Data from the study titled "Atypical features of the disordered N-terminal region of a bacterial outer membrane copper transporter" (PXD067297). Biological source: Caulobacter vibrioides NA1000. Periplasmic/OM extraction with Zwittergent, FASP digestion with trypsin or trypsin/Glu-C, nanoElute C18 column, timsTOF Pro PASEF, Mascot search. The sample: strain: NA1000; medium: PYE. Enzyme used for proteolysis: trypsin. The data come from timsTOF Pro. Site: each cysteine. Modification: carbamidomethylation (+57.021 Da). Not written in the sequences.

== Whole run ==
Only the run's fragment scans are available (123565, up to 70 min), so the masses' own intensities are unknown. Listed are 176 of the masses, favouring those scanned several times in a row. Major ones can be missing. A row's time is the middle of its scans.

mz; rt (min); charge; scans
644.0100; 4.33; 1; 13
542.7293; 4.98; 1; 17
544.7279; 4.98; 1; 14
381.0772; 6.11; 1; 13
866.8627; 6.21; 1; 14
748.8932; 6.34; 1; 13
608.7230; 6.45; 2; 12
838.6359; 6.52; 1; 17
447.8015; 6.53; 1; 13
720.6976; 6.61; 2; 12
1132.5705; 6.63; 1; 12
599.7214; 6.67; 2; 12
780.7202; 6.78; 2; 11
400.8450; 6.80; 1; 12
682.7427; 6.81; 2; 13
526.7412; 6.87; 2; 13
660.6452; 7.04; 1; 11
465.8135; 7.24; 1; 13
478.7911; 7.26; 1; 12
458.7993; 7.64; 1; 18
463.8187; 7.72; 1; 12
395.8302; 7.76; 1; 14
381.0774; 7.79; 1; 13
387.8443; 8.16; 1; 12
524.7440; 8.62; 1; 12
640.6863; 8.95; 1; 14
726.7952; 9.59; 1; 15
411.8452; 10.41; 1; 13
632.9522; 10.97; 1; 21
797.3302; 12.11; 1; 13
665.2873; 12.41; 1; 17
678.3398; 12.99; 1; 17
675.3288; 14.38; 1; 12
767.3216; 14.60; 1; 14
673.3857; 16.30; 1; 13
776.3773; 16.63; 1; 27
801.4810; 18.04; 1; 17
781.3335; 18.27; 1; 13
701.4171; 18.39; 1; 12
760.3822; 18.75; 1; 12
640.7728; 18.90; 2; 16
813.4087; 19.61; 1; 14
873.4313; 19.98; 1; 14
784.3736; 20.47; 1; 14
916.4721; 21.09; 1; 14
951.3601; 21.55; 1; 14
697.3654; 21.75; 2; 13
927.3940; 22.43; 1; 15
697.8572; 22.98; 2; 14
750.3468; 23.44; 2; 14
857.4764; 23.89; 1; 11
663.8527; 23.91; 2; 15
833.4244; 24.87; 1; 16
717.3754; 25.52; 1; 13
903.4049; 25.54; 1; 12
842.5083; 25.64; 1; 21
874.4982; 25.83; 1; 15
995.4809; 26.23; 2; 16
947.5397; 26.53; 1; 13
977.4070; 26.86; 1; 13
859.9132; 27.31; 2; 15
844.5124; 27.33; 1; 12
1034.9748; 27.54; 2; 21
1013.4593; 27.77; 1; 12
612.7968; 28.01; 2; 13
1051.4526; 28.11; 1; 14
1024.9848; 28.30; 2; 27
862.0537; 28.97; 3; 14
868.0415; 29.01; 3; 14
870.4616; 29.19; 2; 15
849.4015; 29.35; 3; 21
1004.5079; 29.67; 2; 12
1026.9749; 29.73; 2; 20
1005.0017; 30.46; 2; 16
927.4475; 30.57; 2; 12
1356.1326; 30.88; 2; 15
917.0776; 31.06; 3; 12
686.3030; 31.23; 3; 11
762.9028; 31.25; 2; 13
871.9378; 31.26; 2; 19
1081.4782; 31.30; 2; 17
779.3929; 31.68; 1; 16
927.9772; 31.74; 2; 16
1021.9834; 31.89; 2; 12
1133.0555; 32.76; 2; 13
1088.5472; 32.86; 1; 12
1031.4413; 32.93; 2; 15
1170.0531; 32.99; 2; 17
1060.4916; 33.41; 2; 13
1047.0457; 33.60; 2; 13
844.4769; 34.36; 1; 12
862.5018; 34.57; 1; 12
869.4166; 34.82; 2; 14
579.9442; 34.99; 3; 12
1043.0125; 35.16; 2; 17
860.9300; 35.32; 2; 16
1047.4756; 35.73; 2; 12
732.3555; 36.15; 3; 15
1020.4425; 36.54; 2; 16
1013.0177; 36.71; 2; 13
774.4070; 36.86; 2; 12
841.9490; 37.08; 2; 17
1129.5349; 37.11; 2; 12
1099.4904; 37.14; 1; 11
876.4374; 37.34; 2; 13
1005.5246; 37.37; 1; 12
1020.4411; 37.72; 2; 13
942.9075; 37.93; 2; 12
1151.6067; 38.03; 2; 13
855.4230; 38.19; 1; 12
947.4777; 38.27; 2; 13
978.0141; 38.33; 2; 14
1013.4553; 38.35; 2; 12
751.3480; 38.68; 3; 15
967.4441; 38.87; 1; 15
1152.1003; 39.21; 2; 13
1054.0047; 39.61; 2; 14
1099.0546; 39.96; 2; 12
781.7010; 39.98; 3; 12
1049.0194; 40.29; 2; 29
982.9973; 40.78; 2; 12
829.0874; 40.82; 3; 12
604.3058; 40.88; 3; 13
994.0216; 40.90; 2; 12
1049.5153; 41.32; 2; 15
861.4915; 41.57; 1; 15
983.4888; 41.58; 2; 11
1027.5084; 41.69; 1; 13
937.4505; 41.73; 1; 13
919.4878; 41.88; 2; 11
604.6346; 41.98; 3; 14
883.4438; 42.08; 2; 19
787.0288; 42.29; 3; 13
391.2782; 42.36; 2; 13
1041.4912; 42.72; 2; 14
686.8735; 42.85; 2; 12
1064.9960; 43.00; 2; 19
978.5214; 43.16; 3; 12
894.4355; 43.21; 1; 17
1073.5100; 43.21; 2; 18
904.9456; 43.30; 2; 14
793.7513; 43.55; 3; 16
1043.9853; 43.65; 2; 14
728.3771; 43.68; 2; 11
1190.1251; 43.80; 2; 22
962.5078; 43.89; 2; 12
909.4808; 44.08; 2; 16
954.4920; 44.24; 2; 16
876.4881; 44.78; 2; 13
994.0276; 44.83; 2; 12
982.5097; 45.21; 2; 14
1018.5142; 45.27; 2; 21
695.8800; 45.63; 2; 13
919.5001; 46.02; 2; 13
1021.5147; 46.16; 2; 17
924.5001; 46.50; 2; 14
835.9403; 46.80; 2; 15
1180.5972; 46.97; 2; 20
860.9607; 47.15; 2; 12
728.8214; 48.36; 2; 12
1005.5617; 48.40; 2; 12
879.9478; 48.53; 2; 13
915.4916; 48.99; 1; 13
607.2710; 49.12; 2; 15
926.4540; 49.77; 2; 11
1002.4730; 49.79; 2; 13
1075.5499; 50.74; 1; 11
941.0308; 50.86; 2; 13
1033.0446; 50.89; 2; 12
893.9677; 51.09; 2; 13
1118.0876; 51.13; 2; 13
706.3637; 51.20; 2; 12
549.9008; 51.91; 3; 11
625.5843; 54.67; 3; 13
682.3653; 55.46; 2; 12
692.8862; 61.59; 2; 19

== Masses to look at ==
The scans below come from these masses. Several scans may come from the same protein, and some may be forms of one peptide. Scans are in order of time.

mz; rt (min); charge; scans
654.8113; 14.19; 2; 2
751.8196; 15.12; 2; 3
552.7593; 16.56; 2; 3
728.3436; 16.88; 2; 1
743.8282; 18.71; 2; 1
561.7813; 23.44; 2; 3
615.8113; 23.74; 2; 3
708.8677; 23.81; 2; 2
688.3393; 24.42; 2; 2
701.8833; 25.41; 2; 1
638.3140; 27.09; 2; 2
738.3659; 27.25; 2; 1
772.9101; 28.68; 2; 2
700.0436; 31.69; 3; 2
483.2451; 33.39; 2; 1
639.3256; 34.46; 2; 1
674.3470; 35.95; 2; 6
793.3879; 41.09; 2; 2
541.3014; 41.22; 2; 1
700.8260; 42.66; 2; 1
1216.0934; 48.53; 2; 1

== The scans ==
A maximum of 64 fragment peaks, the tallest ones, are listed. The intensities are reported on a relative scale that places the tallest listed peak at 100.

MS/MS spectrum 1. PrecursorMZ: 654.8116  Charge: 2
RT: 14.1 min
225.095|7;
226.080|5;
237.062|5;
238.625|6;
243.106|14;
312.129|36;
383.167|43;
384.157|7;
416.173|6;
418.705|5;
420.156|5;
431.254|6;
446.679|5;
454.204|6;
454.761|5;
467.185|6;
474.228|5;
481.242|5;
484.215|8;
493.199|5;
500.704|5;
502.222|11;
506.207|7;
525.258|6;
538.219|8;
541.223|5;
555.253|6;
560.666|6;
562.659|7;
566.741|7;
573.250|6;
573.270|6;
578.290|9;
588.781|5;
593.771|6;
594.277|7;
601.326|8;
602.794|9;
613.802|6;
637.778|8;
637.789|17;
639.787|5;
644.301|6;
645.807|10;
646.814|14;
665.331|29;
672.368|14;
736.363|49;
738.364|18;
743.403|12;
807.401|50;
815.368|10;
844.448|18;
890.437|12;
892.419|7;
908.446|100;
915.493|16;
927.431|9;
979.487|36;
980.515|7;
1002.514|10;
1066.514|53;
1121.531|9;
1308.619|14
Explained peaks: 431.254 y4, 578.290 y5 +M(+15.99), 665.331 y6 +S, 736.363 y7 +A, 807.401 y8 +A, 908.446 y9 +T, 979.487 y10 +A, 1066.514 y11 +S, 243.106 b2 +NQ, 502.222 b5 +SAT, 573.270 b6 +A, 644.301 b7 +A, 601.326 y6-CH4SO, 672.368 y7-CH4SO, 743.403 y8-CH4SO, 844.448 y9-CH4SO, 890.437 y9-H2O, 481.242 y10-H2O^2, 1002.514 y11-CH4SO, 525.258 y11-NH3^2, 588.781 y12-H2O^2, 225.095 b2-H2O, 226.080 b2-NH3, 312.129 b3-H2O, 383.167 b4-H2O, 384.157 b4-NH3, 484.215 b5-H2O, 555.253 b6-H2O, 474.228 a5, 645.807 precursor-H2O^2, 1308.619 precursor, 420.156 ASM(+15.99)N internal
Hits:
- NQSATAASM(+15.99)NAVK (99%)
Source protein: Flagellin FljK (fljK, P18913)

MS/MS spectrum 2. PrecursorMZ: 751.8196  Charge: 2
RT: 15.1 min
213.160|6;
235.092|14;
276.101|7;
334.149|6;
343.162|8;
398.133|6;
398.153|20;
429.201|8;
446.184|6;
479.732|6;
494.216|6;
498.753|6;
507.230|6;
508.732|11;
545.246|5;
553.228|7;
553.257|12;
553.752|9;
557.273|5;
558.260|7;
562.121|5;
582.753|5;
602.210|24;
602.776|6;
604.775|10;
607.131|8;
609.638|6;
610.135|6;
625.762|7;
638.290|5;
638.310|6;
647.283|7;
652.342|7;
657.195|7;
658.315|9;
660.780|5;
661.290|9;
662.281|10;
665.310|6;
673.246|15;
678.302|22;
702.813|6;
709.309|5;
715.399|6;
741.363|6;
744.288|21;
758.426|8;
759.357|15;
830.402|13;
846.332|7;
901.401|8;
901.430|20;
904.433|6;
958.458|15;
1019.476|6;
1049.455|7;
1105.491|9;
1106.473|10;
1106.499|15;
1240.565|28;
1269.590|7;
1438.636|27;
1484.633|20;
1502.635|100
Explained peaks: 235.092 y2 +SE, 398.153 y3 +Y, 602.210 y5 +GM(+15.99), 673.246 y6 +A, 744.288 y7 +A, 429.201 b4, 557.273 b5 +Q, 658.315 b6 +T, 759.357 b7 +T, 830.402 b8 +A, 901.430 b9 +A, 958.458 b10 +G, 479.732 b10^2, 1105.491 b11 +M(+15.99), 553.257 b11^2, 678.302 b13^2 +YS, 741.363 b7-H2O, 1502.635 precursor, 276.101 AGM(+15.99) internal
Hits:
- NKGEQTTAAGM(+15.99)YSE (99%)
Source protein: Bifunctional protein FolD (folD, B8H4A3)

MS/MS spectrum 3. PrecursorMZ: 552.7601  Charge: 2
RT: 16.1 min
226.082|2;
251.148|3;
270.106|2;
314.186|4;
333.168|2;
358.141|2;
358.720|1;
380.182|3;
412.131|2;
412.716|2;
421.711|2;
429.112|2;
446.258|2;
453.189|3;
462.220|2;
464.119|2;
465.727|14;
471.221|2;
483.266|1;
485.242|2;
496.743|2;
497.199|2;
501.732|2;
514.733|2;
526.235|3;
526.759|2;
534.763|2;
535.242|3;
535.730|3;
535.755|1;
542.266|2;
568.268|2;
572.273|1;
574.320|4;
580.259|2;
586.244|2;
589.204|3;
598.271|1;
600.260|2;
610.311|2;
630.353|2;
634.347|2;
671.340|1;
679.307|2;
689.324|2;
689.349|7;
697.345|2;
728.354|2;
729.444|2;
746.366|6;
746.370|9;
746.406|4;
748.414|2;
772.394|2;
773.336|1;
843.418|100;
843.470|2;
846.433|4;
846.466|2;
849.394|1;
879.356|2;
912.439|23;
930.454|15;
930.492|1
Explained peaks: 446.258 y4, 574.320 y6 +AG, 689.349 y7 +D, 746.370 y8 +G, 843.418 y9 +P, 930.454 y10 +S, 465.727 y10^2, 671.340 y7-H2O, 728.354 y8-H2O, 912.439 y10-H2O
Hits:
- SSSPGDAGLGEK (99%)
Source protein: Polar localization protein TipN (tipN, A0A0H3C899)

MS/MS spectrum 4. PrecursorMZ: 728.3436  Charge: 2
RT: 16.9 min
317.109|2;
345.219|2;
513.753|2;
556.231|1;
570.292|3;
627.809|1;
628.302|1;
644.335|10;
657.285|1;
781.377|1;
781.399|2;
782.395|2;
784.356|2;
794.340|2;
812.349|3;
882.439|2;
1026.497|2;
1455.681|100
Explained peaks: 345.219 y3 +AVR, 644.335 y6 +PSD, 781.399 y7 +H, 882.439 y8 +T, 1026.497 y10 +GS, 513.753 y10^2, 570.292 y11^2 +L, 627.809 y12^2 +D, 317.109 b4, 812.349 b9, 556.231 b12^2 +PSD, 657.285 b8-H2O, 794.340 b9-H2O, 784.356 a9, 1455.681 precursor
Hits:
- SGGDLGSTHPSDAVR (99%)
Source protein: Zinc metalloprotease (CCNA_00921, A0A0H3C6T5)

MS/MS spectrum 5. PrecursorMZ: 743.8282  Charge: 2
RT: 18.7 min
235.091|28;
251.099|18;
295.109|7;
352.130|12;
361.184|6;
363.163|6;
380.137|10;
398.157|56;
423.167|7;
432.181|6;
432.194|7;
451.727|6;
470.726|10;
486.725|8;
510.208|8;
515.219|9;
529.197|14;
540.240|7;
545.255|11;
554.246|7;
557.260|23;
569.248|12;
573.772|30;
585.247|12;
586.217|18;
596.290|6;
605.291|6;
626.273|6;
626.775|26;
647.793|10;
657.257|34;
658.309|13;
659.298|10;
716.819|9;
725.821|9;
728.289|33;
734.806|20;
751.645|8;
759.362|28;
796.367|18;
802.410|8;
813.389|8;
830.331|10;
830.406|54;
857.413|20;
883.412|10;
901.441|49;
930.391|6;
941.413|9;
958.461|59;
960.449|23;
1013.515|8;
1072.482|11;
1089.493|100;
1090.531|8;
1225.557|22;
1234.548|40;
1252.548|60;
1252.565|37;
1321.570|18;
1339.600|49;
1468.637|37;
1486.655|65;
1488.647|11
Against scan 2, this peptide measures about 15.98 Da lighter. Shared peaks include that scan's b5, b6, b7, b8, b9, b10, y2 and y3. Moved by the same mass, divided by the ion's charge: that scan's b11 to 1089.493, b11^2 to 545.255, y5 to 586.217, y6 to 657.257, y7 to 728.289.
Explained peaks: 235.091 y2 +SE, 398.157 y3 +Y, 529.197 y4 +M, 586.217 y5 +G, 657.257 y6 +A, 728.289 y7 +A, 930.391 y9 +TT, 557.260 b5, 658.309 b6 +T, 759.362 b7 +T, 830.406 b8 +A, 901.441 b9 +A, 958.461 b10 +G, 1089.493 b11 +M, 545.255 b11^2, 1252.565 b12 +Y, 626.775 b12^2, 1339.600 b13 +S, 540.240 b5-NH3, 813.389 b8-NH3, 883.412 b9-H2O, 470.726 b10-H2O^2, 1072.482 b11-NH3, 1234.548 b12-H2O, 1321.570 b13-H2O, 802.410 a8, 1486.655 precursor, 295.109 MY internal, 352.130 GMY internal, 423.167 AGMY internal
Hits:
- NKGEQTTAAGMYSE (99%)
Source protein: Bifunctional protein FolD (folD, B8H4A3)

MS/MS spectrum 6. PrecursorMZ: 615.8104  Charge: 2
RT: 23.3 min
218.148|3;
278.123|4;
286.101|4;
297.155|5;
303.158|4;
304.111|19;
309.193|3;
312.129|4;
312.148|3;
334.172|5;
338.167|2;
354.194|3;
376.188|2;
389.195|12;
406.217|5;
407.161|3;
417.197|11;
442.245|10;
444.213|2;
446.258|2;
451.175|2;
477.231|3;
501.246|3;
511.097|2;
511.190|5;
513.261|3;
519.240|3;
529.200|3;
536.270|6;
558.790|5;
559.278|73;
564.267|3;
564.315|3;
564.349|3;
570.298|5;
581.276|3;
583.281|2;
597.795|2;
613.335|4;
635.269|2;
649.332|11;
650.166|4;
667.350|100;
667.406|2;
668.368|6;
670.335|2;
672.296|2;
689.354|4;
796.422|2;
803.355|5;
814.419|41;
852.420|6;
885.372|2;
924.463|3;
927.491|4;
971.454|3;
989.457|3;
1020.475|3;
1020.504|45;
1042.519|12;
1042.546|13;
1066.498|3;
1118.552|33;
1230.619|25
Explained peaks: 442.245 y4, 570.298 y5 +Q, 667.350 y6 +P, 814.419 y7 +F, 927.491 y8 +L, 1042.519 y9 +D, 304.111 b3 +STD, 417.197 b4 +L, 564.267 b5 +F, 649.332 y6-H2O, 796.422 y7-H2O, 513.261 y9-NH3^2, 286.101 b3-H2O, 1066.498 b10-H2O, 536.270 a5, 297.155 PQA internal, 376.188 DLF internal, 477.231 TDLF internal
Hits:
- STDLFPQAHSK (99%)
Source protein: Phosphoribosyl-AMP cyclohydrolase (hisI, B8GZS0)

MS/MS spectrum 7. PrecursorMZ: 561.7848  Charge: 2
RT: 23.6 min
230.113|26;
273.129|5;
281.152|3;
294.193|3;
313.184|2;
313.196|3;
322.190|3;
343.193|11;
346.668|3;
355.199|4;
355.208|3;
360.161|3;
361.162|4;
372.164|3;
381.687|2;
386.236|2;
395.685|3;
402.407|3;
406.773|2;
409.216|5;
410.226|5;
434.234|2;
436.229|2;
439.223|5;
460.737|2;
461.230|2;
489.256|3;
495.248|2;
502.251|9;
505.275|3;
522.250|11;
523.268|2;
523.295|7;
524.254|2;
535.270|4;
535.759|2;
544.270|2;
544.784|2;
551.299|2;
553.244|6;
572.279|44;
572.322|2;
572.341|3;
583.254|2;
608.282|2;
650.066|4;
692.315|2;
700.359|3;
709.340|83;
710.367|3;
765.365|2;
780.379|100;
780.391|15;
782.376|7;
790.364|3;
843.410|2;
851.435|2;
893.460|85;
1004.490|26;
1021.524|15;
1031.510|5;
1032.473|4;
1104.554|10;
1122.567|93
Explained peaks: 409.216 y3 +FSR, 572.279 y4 +Y, 709.340 y5 +H, 780.379 y6 +A, 893.460 y7 +I, 1021.524 y8 +Q, 230.113 b2 +TQ, 343.193 b3 +I, 551.299 b5 +AH, 692.315 y5-NH3, 346.668 y5-NH3^2, 381.687 y6-H2O^2, 1004.490 y8-NH3, 502.251 y8-H2O^2, 843.410 b7-H2O, 523.295 a5, 1122.567 precursor, 313.184 QIA internal, 372.164 AHY internal
Hits:
- TQIAHYFSR (99%)
Source protein: Phosphoribosyl-AMP cyclohydrolase (hisI, B8GZS0)

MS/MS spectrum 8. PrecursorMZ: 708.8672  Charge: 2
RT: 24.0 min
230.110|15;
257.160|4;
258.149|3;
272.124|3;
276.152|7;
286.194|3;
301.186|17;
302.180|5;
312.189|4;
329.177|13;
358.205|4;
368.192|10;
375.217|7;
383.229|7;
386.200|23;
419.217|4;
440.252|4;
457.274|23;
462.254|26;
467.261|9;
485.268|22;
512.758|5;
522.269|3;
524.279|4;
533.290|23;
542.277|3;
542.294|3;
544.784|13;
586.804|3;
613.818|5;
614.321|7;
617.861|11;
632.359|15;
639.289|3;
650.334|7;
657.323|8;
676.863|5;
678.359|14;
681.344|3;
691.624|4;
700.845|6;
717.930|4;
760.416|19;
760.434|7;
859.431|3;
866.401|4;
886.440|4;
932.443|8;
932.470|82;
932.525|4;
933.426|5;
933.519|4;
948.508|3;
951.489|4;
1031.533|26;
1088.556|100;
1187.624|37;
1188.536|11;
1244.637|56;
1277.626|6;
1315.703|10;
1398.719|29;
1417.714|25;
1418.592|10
Explained peaks: 276.152 y2 +EK, 375.217 y3 +V, 462.254 y4 +S, 533.290 y5 +A, 632.359 y6 +V, 760.416 y7 +Q, 932.470 y9 +GD, 1031.533 y10 +V, 1088.556 y11 +G, 544.784 y11^2, 1187.624 y12 +V, 1244.637 y13 +G, 1315.703 y14 +A, 230.110 b3 +TAG, 329.177 b4 +V, 386.200 b5 +G, 485.268 b6 +V, 542.294 b7 +G, 657.323 b8 +D, 258.149 y2-H2O, 613.818 y13-H2O^2, 614.321 y13-NH3^2, 368.192 b5-H2O, 467.261 b6-H2O, 524.279 b7-H2O, 301.186 a4, 358.205 a5, 457.274 a6, 272.124 VGD internal
Hits:
- TAGVGVGDQVASVEK (99%)
Source protein: Polar localization protein TipN (tipN, A0A0H3C899)

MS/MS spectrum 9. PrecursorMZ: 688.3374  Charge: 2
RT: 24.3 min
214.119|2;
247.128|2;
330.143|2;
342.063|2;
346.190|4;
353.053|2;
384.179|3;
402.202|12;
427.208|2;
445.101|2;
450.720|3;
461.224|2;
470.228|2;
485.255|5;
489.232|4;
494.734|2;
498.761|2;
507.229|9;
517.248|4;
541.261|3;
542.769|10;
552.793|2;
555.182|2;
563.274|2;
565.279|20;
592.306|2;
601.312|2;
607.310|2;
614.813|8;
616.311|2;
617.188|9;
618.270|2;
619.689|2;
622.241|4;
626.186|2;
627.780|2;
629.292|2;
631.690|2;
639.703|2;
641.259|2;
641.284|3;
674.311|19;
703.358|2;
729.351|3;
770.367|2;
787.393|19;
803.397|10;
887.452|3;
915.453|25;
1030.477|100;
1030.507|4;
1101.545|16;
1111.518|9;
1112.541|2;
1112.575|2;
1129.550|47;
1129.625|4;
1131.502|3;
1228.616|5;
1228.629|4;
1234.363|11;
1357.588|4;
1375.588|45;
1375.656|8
Explained peaks: 247.128 y2 +VE, 461.224 y4 +DV, 887.452 y8, 402.202 b4, 489.232 b5 +S, 674.311 b7 +GQ, 787.393 b8 +L, 915.453 b9 +Q, 1030.477 b10 +D, 1129.550 b11 +V, 565.279 b11^2, 1228.616 b12 +V, 614.813 b12^2, 770.367 b8-NH3, 507.229 b10-NH3^2
Hits:
- KGDTSGQLQDVVE (99%)
Source protein: Phosphoribosyl-AMP cyclohydrolase (hisI, B8GZS0)

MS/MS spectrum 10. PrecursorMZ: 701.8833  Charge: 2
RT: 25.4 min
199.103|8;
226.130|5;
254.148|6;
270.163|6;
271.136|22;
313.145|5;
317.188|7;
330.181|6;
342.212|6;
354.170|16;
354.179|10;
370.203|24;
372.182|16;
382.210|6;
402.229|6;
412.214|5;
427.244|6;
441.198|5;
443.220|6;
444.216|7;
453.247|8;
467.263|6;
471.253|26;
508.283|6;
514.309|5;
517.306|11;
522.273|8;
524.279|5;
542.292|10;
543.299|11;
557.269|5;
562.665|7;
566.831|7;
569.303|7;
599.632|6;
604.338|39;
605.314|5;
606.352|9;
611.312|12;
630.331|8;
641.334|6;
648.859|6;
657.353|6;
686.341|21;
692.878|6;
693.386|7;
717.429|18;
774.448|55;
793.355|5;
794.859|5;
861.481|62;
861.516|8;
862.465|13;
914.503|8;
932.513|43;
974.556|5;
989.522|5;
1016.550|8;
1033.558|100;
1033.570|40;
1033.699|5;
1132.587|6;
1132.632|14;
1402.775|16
Explained peaks: 317.188 y3 +AAR, 517.306 y5 +TV, 604.338 y6 +S, 717.429 y7 +I, 774.448 y8 +G, 861.481 y9 +S, 932.513 y10 +A, 1033.558 y11 +T, 1132.632 y12 +V, 271.136 b4, 370.203 b5 +V, 471.253 b6 +T, 542.292 b7 +A, 686.341 b9 +SG, 914.503 y10-H2O, 1016.550 y11-NH3, 508.283 y11-H2O^2, 657.353 y15-H2O^2, 453.247 b6-H2O, 524.279 b7-H2O, 611.312 b8-H2O, 342.212 a5, 692.878 precursor-H2O^2, 693.386 precursor-NH3^2
Hits:
- AAGAVTASGISTVAAR (99%)
Source protein: Polar localization protein TipN (tipN, A0A0H3C899)

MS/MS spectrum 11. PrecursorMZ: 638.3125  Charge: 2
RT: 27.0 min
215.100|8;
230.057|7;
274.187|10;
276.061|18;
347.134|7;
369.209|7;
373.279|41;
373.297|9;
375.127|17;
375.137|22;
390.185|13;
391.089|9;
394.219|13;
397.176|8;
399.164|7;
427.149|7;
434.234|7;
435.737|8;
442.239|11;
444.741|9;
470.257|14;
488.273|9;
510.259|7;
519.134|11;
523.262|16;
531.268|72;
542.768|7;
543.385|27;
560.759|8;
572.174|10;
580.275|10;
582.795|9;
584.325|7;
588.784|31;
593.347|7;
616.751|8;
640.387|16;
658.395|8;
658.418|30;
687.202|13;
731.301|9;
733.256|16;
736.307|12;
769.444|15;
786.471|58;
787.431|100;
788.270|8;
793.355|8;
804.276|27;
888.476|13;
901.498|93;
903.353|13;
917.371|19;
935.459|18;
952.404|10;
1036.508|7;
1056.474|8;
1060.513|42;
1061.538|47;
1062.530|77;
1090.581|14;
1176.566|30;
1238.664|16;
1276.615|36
Explained peaks: 373.279 y3 +LLK, 543.385 y5 +AV, 658.418 y6 +D, 786.471 y7 +Q, 901.498 y8 +D, 1061.538 y9 +C, 531.268 y9^2, 1176.566 y10 +D, 588.784 y10^2, 215.100 b2 +VD, 375.137 b3 +C, 733.256 b6 +DQD, 804.276 b7 +A, 903.353 b8 +V, 769.444 y7-NH3, 442.239 y8-H2O^2, 580.275 y10-NH3^2, 347.134 a3, 391.089 DCD internal
Hits:
- VDCDQDAVLLK (99%)
Source protein: Phosphoribosyl-AMP cyclohydrolase (hisI, B8GZS0)

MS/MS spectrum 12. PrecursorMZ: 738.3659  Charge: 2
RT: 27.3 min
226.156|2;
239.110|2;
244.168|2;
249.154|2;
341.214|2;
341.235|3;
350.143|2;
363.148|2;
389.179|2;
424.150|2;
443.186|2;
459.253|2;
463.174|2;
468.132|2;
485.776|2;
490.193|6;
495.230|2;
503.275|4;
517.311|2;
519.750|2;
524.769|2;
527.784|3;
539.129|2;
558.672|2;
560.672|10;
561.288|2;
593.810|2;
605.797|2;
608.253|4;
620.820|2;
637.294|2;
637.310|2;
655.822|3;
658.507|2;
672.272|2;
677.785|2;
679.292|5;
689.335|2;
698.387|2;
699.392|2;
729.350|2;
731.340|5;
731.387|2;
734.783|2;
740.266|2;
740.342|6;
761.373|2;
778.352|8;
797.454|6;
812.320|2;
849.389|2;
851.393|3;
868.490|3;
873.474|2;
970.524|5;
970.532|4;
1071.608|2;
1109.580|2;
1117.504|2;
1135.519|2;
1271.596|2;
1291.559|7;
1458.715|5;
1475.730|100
Explained peaks: 244.168 y2 +PK, 341.214 y3 +P, 698.387 y7, 797.454 y8 +V, 868.490 y9 +A, 503.275 y10^2 +H, 608.253 b5, 679.292 b6 +A, 778.352 b7 +V, 849.389 b8 +A, 1135.519 b11 +GTQ, 226.156 y2-H2O, 495.230 b10-H2O^2, 1117.504 b11-H2O, 729.350 precursor-H2O^2, 1475.730 precursor
Hits:
- (-17.03)-QLMDHAVAGTQPPK (99%)
Source protein: OmdA-family protein (CCNA_01299, A0A0H3C7M3)

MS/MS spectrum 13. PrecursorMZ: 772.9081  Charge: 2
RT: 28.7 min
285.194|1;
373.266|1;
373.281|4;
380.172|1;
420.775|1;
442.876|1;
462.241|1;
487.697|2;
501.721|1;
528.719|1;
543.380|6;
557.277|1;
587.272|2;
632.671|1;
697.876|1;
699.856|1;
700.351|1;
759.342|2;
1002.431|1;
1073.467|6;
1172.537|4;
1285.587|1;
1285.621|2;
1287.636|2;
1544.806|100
Relative to scan 11, the neutral mass is about 269.19 Da heavier. Recurring here: that scan's y3. Moved by the same mass: that scan's b6 to 1002.431 (b8 here), b7 to 1073.467 (b9 here), b8 to 1172.537 (b10 here).
Explained peaks: 373.281 y3 +LLK, 759.342 b6, 380.172 b6^2, 1002.431 b8 +QD, 501.721 b8^2, 1073.467 b9 +A, 1172.537 b10 +V, 1285.621 b11 +L, 699.856 b12^2 +L, 528.719 b9-NH3^2, 1544.806 precursor
Hits:
- LRVDCDQDAVLLK (99%)
Source protein: Phosphoribosyl-AMP cyclohydrolase (hisI, B8GZS0)

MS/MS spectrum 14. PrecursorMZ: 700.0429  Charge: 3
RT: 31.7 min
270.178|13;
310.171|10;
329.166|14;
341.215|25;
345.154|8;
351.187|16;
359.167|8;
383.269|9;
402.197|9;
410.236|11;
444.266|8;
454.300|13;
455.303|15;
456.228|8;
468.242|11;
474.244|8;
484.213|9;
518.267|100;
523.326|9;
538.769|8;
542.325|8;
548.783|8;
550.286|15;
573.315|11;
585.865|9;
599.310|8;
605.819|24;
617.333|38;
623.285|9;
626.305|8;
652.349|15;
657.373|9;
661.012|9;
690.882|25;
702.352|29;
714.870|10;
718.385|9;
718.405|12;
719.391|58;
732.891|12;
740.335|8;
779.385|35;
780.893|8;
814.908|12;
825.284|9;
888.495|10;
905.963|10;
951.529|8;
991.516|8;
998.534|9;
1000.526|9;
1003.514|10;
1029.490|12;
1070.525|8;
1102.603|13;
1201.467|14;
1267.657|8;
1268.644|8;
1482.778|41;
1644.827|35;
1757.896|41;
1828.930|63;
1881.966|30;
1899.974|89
Explained peaks: 518.267 y5, 617.333 y6 +V, 718.385 y7 +T, 888.495 y9 +GL, 1003.514 y10 +D, 1102.603 y11 +V, 779.385 y15^2, 1644.827 y16 +S, 1757.896 y17 +L, 1828.930 y18 +A, 1899.974 y19 +A, 270.178 b3 +VVA, 341.215 b4 +A, 454.300 b5 +L, 605.819 b12^2, 1267.657 b13 +G, 690.882 b14^2 +L, 351.187 y7-NH3^2, 905.963 y18-H2O^2, 1881.966 y19-H2O, 991.516 y20-NH3^2, 523.326 b6-H2O, 732.891 b15-NH3^2
Hits:
- VVAALSPDKDVDGLTVTNAGR (99%)
Source protein: Bifunctional protein FolD (folD, B8H4A3)

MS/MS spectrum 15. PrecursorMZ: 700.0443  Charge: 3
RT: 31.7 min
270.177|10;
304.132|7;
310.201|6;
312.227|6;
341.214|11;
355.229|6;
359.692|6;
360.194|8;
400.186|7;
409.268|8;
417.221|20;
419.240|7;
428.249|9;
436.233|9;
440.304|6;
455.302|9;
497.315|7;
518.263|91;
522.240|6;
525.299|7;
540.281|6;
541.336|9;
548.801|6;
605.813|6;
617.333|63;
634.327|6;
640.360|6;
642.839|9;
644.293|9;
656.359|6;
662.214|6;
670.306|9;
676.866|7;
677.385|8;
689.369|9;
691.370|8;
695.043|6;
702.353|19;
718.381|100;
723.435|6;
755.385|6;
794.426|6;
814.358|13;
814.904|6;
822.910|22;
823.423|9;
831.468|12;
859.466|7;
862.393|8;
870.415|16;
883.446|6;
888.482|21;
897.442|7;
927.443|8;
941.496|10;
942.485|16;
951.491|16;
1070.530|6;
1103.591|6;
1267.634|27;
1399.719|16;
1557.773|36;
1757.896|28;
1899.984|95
Same precursor as scan 14 and at about the same time. The peaks in common include that scan's b12^2, b13, y5, y6, y7, y9, y17 and y19.
Explained peaks: 417.221 y4, 518.263 y5 +T, 617.333 y6 +V, 718.381 y7 +T, 359.692 y7^2, 831.468 y8 +L, 888.482 y9 +G, 1557.773 y15, 822.910 y16^2 +S, 1757.896 y17 +L, 1899.984 y19 +AA, 270.177 b3 +VVA, 341.214 b4 +A, 541.336 b6 +LS, 605.813 b12^2, 1267.634 b13 +G, 634.327 b13^2, 400.186 y4-NH3, 436.233 y9-NH3^2, 941.496 y19-H2O^2, 670.306 PDKDVD internal
Hits:
- VVAALSPDKDVDGLTVTNAGR (99%)
Source protein: Bifunctional protein FolD (folD, B8H4A3)

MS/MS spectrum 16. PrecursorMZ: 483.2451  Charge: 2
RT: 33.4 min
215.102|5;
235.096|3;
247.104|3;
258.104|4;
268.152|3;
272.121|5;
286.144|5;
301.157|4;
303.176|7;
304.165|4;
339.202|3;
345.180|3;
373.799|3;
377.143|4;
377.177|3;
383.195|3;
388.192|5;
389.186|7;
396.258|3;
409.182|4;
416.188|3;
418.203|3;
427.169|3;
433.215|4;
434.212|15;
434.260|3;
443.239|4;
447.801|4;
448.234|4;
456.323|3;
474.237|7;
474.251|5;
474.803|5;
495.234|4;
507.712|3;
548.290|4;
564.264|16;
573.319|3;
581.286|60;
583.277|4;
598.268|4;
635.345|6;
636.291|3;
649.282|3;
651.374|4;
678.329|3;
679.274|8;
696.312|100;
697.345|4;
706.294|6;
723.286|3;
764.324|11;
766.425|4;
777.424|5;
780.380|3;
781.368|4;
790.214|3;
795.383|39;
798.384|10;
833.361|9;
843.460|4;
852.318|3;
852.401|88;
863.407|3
Explained peaks: 303.176 y2 +QR, 434.212 y3 +M, 581.286 y4 +F, 696.312 y5 +D, 795.383 y6 +V, 852.401 y7 +G, 564.264 y4-NH3, 389.186 y6-H2O^2, 474.237 precursor-H2O^2, 215.102 VD internal, 272.121 GVD internal
Hits:
- LGVDFMQR (99%)
Source protein: Zinc metalloprotease (CCNA_00921, A0A0H3C6T5)

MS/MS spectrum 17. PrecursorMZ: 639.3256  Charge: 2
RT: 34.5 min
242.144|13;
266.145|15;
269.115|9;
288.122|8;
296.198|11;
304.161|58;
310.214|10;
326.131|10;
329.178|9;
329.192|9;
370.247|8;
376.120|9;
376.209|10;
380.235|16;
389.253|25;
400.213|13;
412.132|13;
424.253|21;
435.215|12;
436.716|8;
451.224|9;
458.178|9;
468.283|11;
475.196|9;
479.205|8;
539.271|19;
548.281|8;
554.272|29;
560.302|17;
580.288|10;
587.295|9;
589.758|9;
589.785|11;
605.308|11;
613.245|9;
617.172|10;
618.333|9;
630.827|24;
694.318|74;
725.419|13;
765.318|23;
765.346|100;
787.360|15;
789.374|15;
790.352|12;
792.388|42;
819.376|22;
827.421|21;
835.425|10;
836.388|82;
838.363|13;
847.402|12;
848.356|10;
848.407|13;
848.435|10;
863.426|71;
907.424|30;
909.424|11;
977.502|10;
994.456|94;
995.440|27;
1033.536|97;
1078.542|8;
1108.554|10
Explained peaks: 304.161 y2 +RE, 451.224 y3 +F, 694.318 y5 +DQ, 765.346 y6 +A, 836.388 y7 +A, 907.424 y8 +A, 994.456 y9 +S, 554.272 y10^2 +I, 827.421 b9, 424.253 b5-H2O
Hits:
- GLISAAADQFRE (99%)
Source protein: Polar localization protein TipN (tipN, A0A0H3C899)

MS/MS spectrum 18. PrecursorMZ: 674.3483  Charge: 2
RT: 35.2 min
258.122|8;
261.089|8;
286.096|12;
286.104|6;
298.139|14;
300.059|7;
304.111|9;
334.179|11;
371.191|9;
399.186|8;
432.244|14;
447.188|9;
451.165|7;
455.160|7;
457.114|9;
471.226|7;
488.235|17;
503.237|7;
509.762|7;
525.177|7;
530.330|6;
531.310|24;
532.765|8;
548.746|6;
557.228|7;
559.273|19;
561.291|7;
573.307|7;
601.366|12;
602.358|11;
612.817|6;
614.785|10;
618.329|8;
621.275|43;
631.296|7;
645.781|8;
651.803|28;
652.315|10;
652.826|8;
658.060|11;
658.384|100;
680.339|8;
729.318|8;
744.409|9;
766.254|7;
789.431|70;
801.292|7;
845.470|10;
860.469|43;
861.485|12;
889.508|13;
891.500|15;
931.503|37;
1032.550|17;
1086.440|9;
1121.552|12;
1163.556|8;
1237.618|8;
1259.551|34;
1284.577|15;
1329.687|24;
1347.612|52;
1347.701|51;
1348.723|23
Explained peaks: 530.330 y4, 601.366 y5 +A, 658.384 y6 +G, 789.431 y7 +M, 860.469 y8 +A, 931.503 y9 +A, 1032.550 y10 +T, 488.235 b5, 559.273 b6 +A, 298.139 b3-H2O, 399.186 b4-H2O, 729.318 b8-H2O, 1347.701 precursor, 371.191 GAEI internal
Hits:
- LSDTAAMGAEILR (99%)
Source protein: Polar localization protein TipN (tipN, A0A0H3C899)

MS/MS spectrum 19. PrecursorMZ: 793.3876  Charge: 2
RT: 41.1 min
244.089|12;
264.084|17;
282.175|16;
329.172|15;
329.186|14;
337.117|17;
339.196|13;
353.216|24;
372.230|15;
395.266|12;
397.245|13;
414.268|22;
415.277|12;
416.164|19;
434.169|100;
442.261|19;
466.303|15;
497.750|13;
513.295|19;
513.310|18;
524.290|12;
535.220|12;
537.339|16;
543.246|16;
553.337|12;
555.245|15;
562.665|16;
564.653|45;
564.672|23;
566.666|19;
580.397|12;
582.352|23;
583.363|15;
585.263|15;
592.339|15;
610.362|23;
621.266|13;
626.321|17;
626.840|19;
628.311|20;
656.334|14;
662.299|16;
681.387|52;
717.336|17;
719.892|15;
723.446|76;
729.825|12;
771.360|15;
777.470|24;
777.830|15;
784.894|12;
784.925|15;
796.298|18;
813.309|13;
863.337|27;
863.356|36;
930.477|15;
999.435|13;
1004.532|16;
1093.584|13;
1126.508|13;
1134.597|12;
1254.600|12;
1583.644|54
Explained peaks: 337.117 y3 +TGC, 434.169 y4 +P, 535.220 y5 +T, 863.337 y8 +APC, 329.186 b4, 442.261 b5 +L, 610.362 b7 +PA, 723.446 b8 +L, 416.164 y4-H2O, 1126.508 y11-H2O, 592.339 b7-H2O, 1134.597 b12-H2O, 353.216 PALA internal, 395.266 LPAL internal
Hits:
- LASGLPALAPCTPTGC (90%)
Source protein: Bifunctional protein FolD (folD, B8H4A3)

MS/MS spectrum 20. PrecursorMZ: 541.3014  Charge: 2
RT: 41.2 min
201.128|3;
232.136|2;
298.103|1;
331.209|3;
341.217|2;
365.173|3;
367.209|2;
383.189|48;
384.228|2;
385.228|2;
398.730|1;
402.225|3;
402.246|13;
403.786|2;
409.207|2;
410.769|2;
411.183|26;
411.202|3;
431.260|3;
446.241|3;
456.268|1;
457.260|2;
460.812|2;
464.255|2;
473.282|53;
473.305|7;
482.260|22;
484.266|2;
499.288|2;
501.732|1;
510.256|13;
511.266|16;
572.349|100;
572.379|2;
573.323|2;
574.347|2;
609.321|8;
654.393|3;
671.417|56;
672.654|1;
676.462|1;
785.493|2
Explained peaks: 232.136 y2 +GR, 331.209 y3 +V, 402.246 y4 +A, 473.282 y5 +A, 572.349 y6 +V, 671.417 y7 +V, 298.103 b3 +(-17.03)-QAD, 411.183 b4 +I, 510.256 b5 +V, 609.321 b6 +V, 654.393 y7-NH3, 383.189 a4, 482.260 a5, 341.217 VVAA internal
Hits:
- (-17.03)-QADIVVAAVGR (99%)
Source protein: Bifunctional protein FolD (folD, B8H4A3)

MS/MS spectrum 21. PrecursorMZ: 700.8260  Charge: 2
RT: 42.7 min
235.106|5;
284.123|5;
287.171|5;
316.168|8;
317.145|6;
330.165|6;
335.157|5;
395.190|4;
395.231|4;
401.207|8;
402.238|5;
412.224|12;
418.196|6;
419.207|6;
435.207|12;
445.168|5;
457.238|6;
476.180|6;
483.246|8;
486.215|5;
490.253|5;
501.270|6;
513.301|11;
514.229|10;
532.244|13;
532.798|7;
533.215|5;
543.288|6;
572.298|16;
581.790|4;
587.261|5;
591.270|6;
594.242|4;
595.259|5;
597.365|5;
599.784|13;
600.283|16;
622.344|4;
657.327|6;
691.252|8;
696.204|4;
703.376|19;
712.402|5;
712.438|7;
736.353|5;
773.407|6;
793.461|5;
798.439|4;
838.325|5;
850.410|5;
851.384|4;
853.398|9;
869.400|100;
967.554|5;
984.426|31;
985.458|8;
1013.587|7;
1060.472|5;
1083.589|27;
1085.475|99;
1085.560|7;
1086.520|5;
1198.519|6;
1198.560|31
Explained peaks: 395.231 y3 +FTK, 657.327 y5 +DF, 869.400 y7 +PD, 435.207 y7^2, 984.426 y8 +D, 1085.475 y9 +T, 1198.560 y10 +I, 599.784 y10^2, 316.168 b3 +AMI, 532.244 b5 +TD, 851.384 y7-H2O, 591.270 y10-NH3^2, 514.229 b5-H2O, 330.165 ITD internal, 600.283 y10^2 iso1
Hits:
- AMITDPDDFFTK (99%)
Source protein: OmdA-family protein (CCNA_01299, A0A0H3C7M3)

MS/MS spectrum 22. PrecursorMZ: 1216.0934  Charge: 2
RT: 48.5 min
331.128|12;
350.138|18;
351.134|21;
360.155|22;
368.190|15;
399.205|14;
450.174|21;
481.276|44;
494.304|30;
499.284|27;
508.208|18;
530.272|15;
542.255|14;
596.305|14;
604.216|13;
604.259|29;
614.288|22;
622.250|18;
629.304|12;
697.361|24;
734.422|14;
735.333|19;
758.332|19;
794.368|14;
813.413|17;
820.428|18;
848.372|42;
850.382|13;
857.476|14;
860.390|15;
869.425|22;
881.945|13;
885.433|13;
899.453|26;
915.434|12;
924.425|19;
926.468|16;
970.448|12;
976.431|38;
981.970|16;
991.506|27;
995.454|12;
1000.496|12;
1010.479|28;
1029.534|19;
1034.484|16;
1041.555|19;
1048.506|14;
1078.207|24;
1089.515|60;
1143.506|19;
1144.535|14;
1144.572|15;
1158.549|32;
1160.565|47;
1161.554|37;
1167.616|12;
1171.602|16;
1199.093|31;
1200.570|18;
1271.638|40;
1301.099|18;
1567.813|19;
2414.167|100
Explained peaks: 848.372 y8, 976.431 y9 +Q, 1089.515 y10 +L, 1160.565 y11 +A, 499.284 b5, 899.453 b9, 1158.549 b12 +GAM, 1271.638 b13 +I, 331.128 y3-H2O, 604.216 y6-NH3, 368.190 b4-H2O, 481.276 b5-H2O, 596.305 b6-NH3, 1010.479 b11-NH3
Hits:
- ALNSINTNAGAMIALQNLNGTNSE (90%)
Source protein: Flagellin FljK (fljK, P18913)

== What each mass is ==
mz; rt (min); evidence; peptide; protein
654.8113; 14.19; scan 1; NQSATAASM(+15.99)NAVK; fljK
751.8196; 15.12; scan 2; NKGEQTTAAGM(+15.99)YSE; folD
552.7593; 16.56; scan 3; SSSPGDAGLGEK; tipN
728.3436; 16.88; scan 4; SGGDLGSTHPSDAVR; Zinc metalloprotease (A0A0H3C6T5)
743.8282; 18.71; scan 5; NKGEQTTAAGMYSE; folD
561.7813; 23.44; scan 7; TQIAHYFSR; hisI
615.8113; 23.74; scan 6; STDLFPQAHSK; hisI
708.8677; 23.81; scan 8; TAGVGVGDQVASVEK; tipN
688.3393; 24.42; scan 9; KGDTSGQLQDVVE; hisI
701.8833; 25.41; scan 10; AAGAVTASGISTVAAR; tipN
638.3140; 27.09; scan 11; VDCDQDAVLLK; hisI
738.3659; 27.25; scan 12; (-17.03)-QLMDHAVAGTQPPK; OmdA-family protein (A0A0H3C7M3)
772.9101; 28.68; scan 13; LRVDCDQDAVLLK; hisI
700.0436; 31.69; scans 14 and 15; VVAALSPDKDVDGLTVTNAGR; folD
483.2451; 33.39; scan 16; LGVDFMQR; Zinc metalloprotease (A0A0H3C6T5)
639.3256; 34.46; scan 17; GLISAAADQFRE; tipN
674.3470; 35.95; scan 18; LSDTAAMGAEILR; tipN
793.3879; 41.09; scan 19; LASGLPALAPCTPTGC; folD
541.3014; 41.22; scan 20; (-17.03)-QADIVVAAVGR; folD
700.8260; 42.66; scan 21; AMITDPDDFFTK; OmdA-family protein (A0A0H3C7M3)
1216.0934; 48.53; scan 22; ALNSINTNAGAMIALQNLNGTNSE; fljK

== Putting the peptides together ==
- Scans 1 and 22: 2 peptides of Flagellin FljK (fljK, P18913). These scans cover residues 2-25 and 54-66 of its 273 residues.
- Scans 2, 5, 14, 15, 19 and 20: 4 peptides of Bifunctional protein FolD (folD, B8H4A3). These scans cover residues 54-67, 111-147 and 203-213 of its 297 residues.
- Scans 3, 8, 10, 17 and 18: 5 peptides of Polar localization protein TipN (tipN, A0A0H3C899). These scans cover residues 376-390, 438-462, 658-673 and 759-770 of its 882 residues.
- Scans 4 and 16: 2 peptides of Zinc metalloprotease (CCNA_00921, A0A0H3C6T5). These scans cover residues 194-201 and 224-238 of its 251 residues.
- Scans 6, 7, 9, 11 and 13: 5 peptides of Phosphoribosyl-AMP cyclohydrolase (hisI, B8GZS0). These scans cover residues 2-12, 60-68 and 76-101 of its 139 residues.
- Scans 12 and 21: 2 peptides of OmdA-family protein (CCNA_01299, A0A0H3C7M3). These scans cover residues 2-13 and 126-139 of its 208 residues.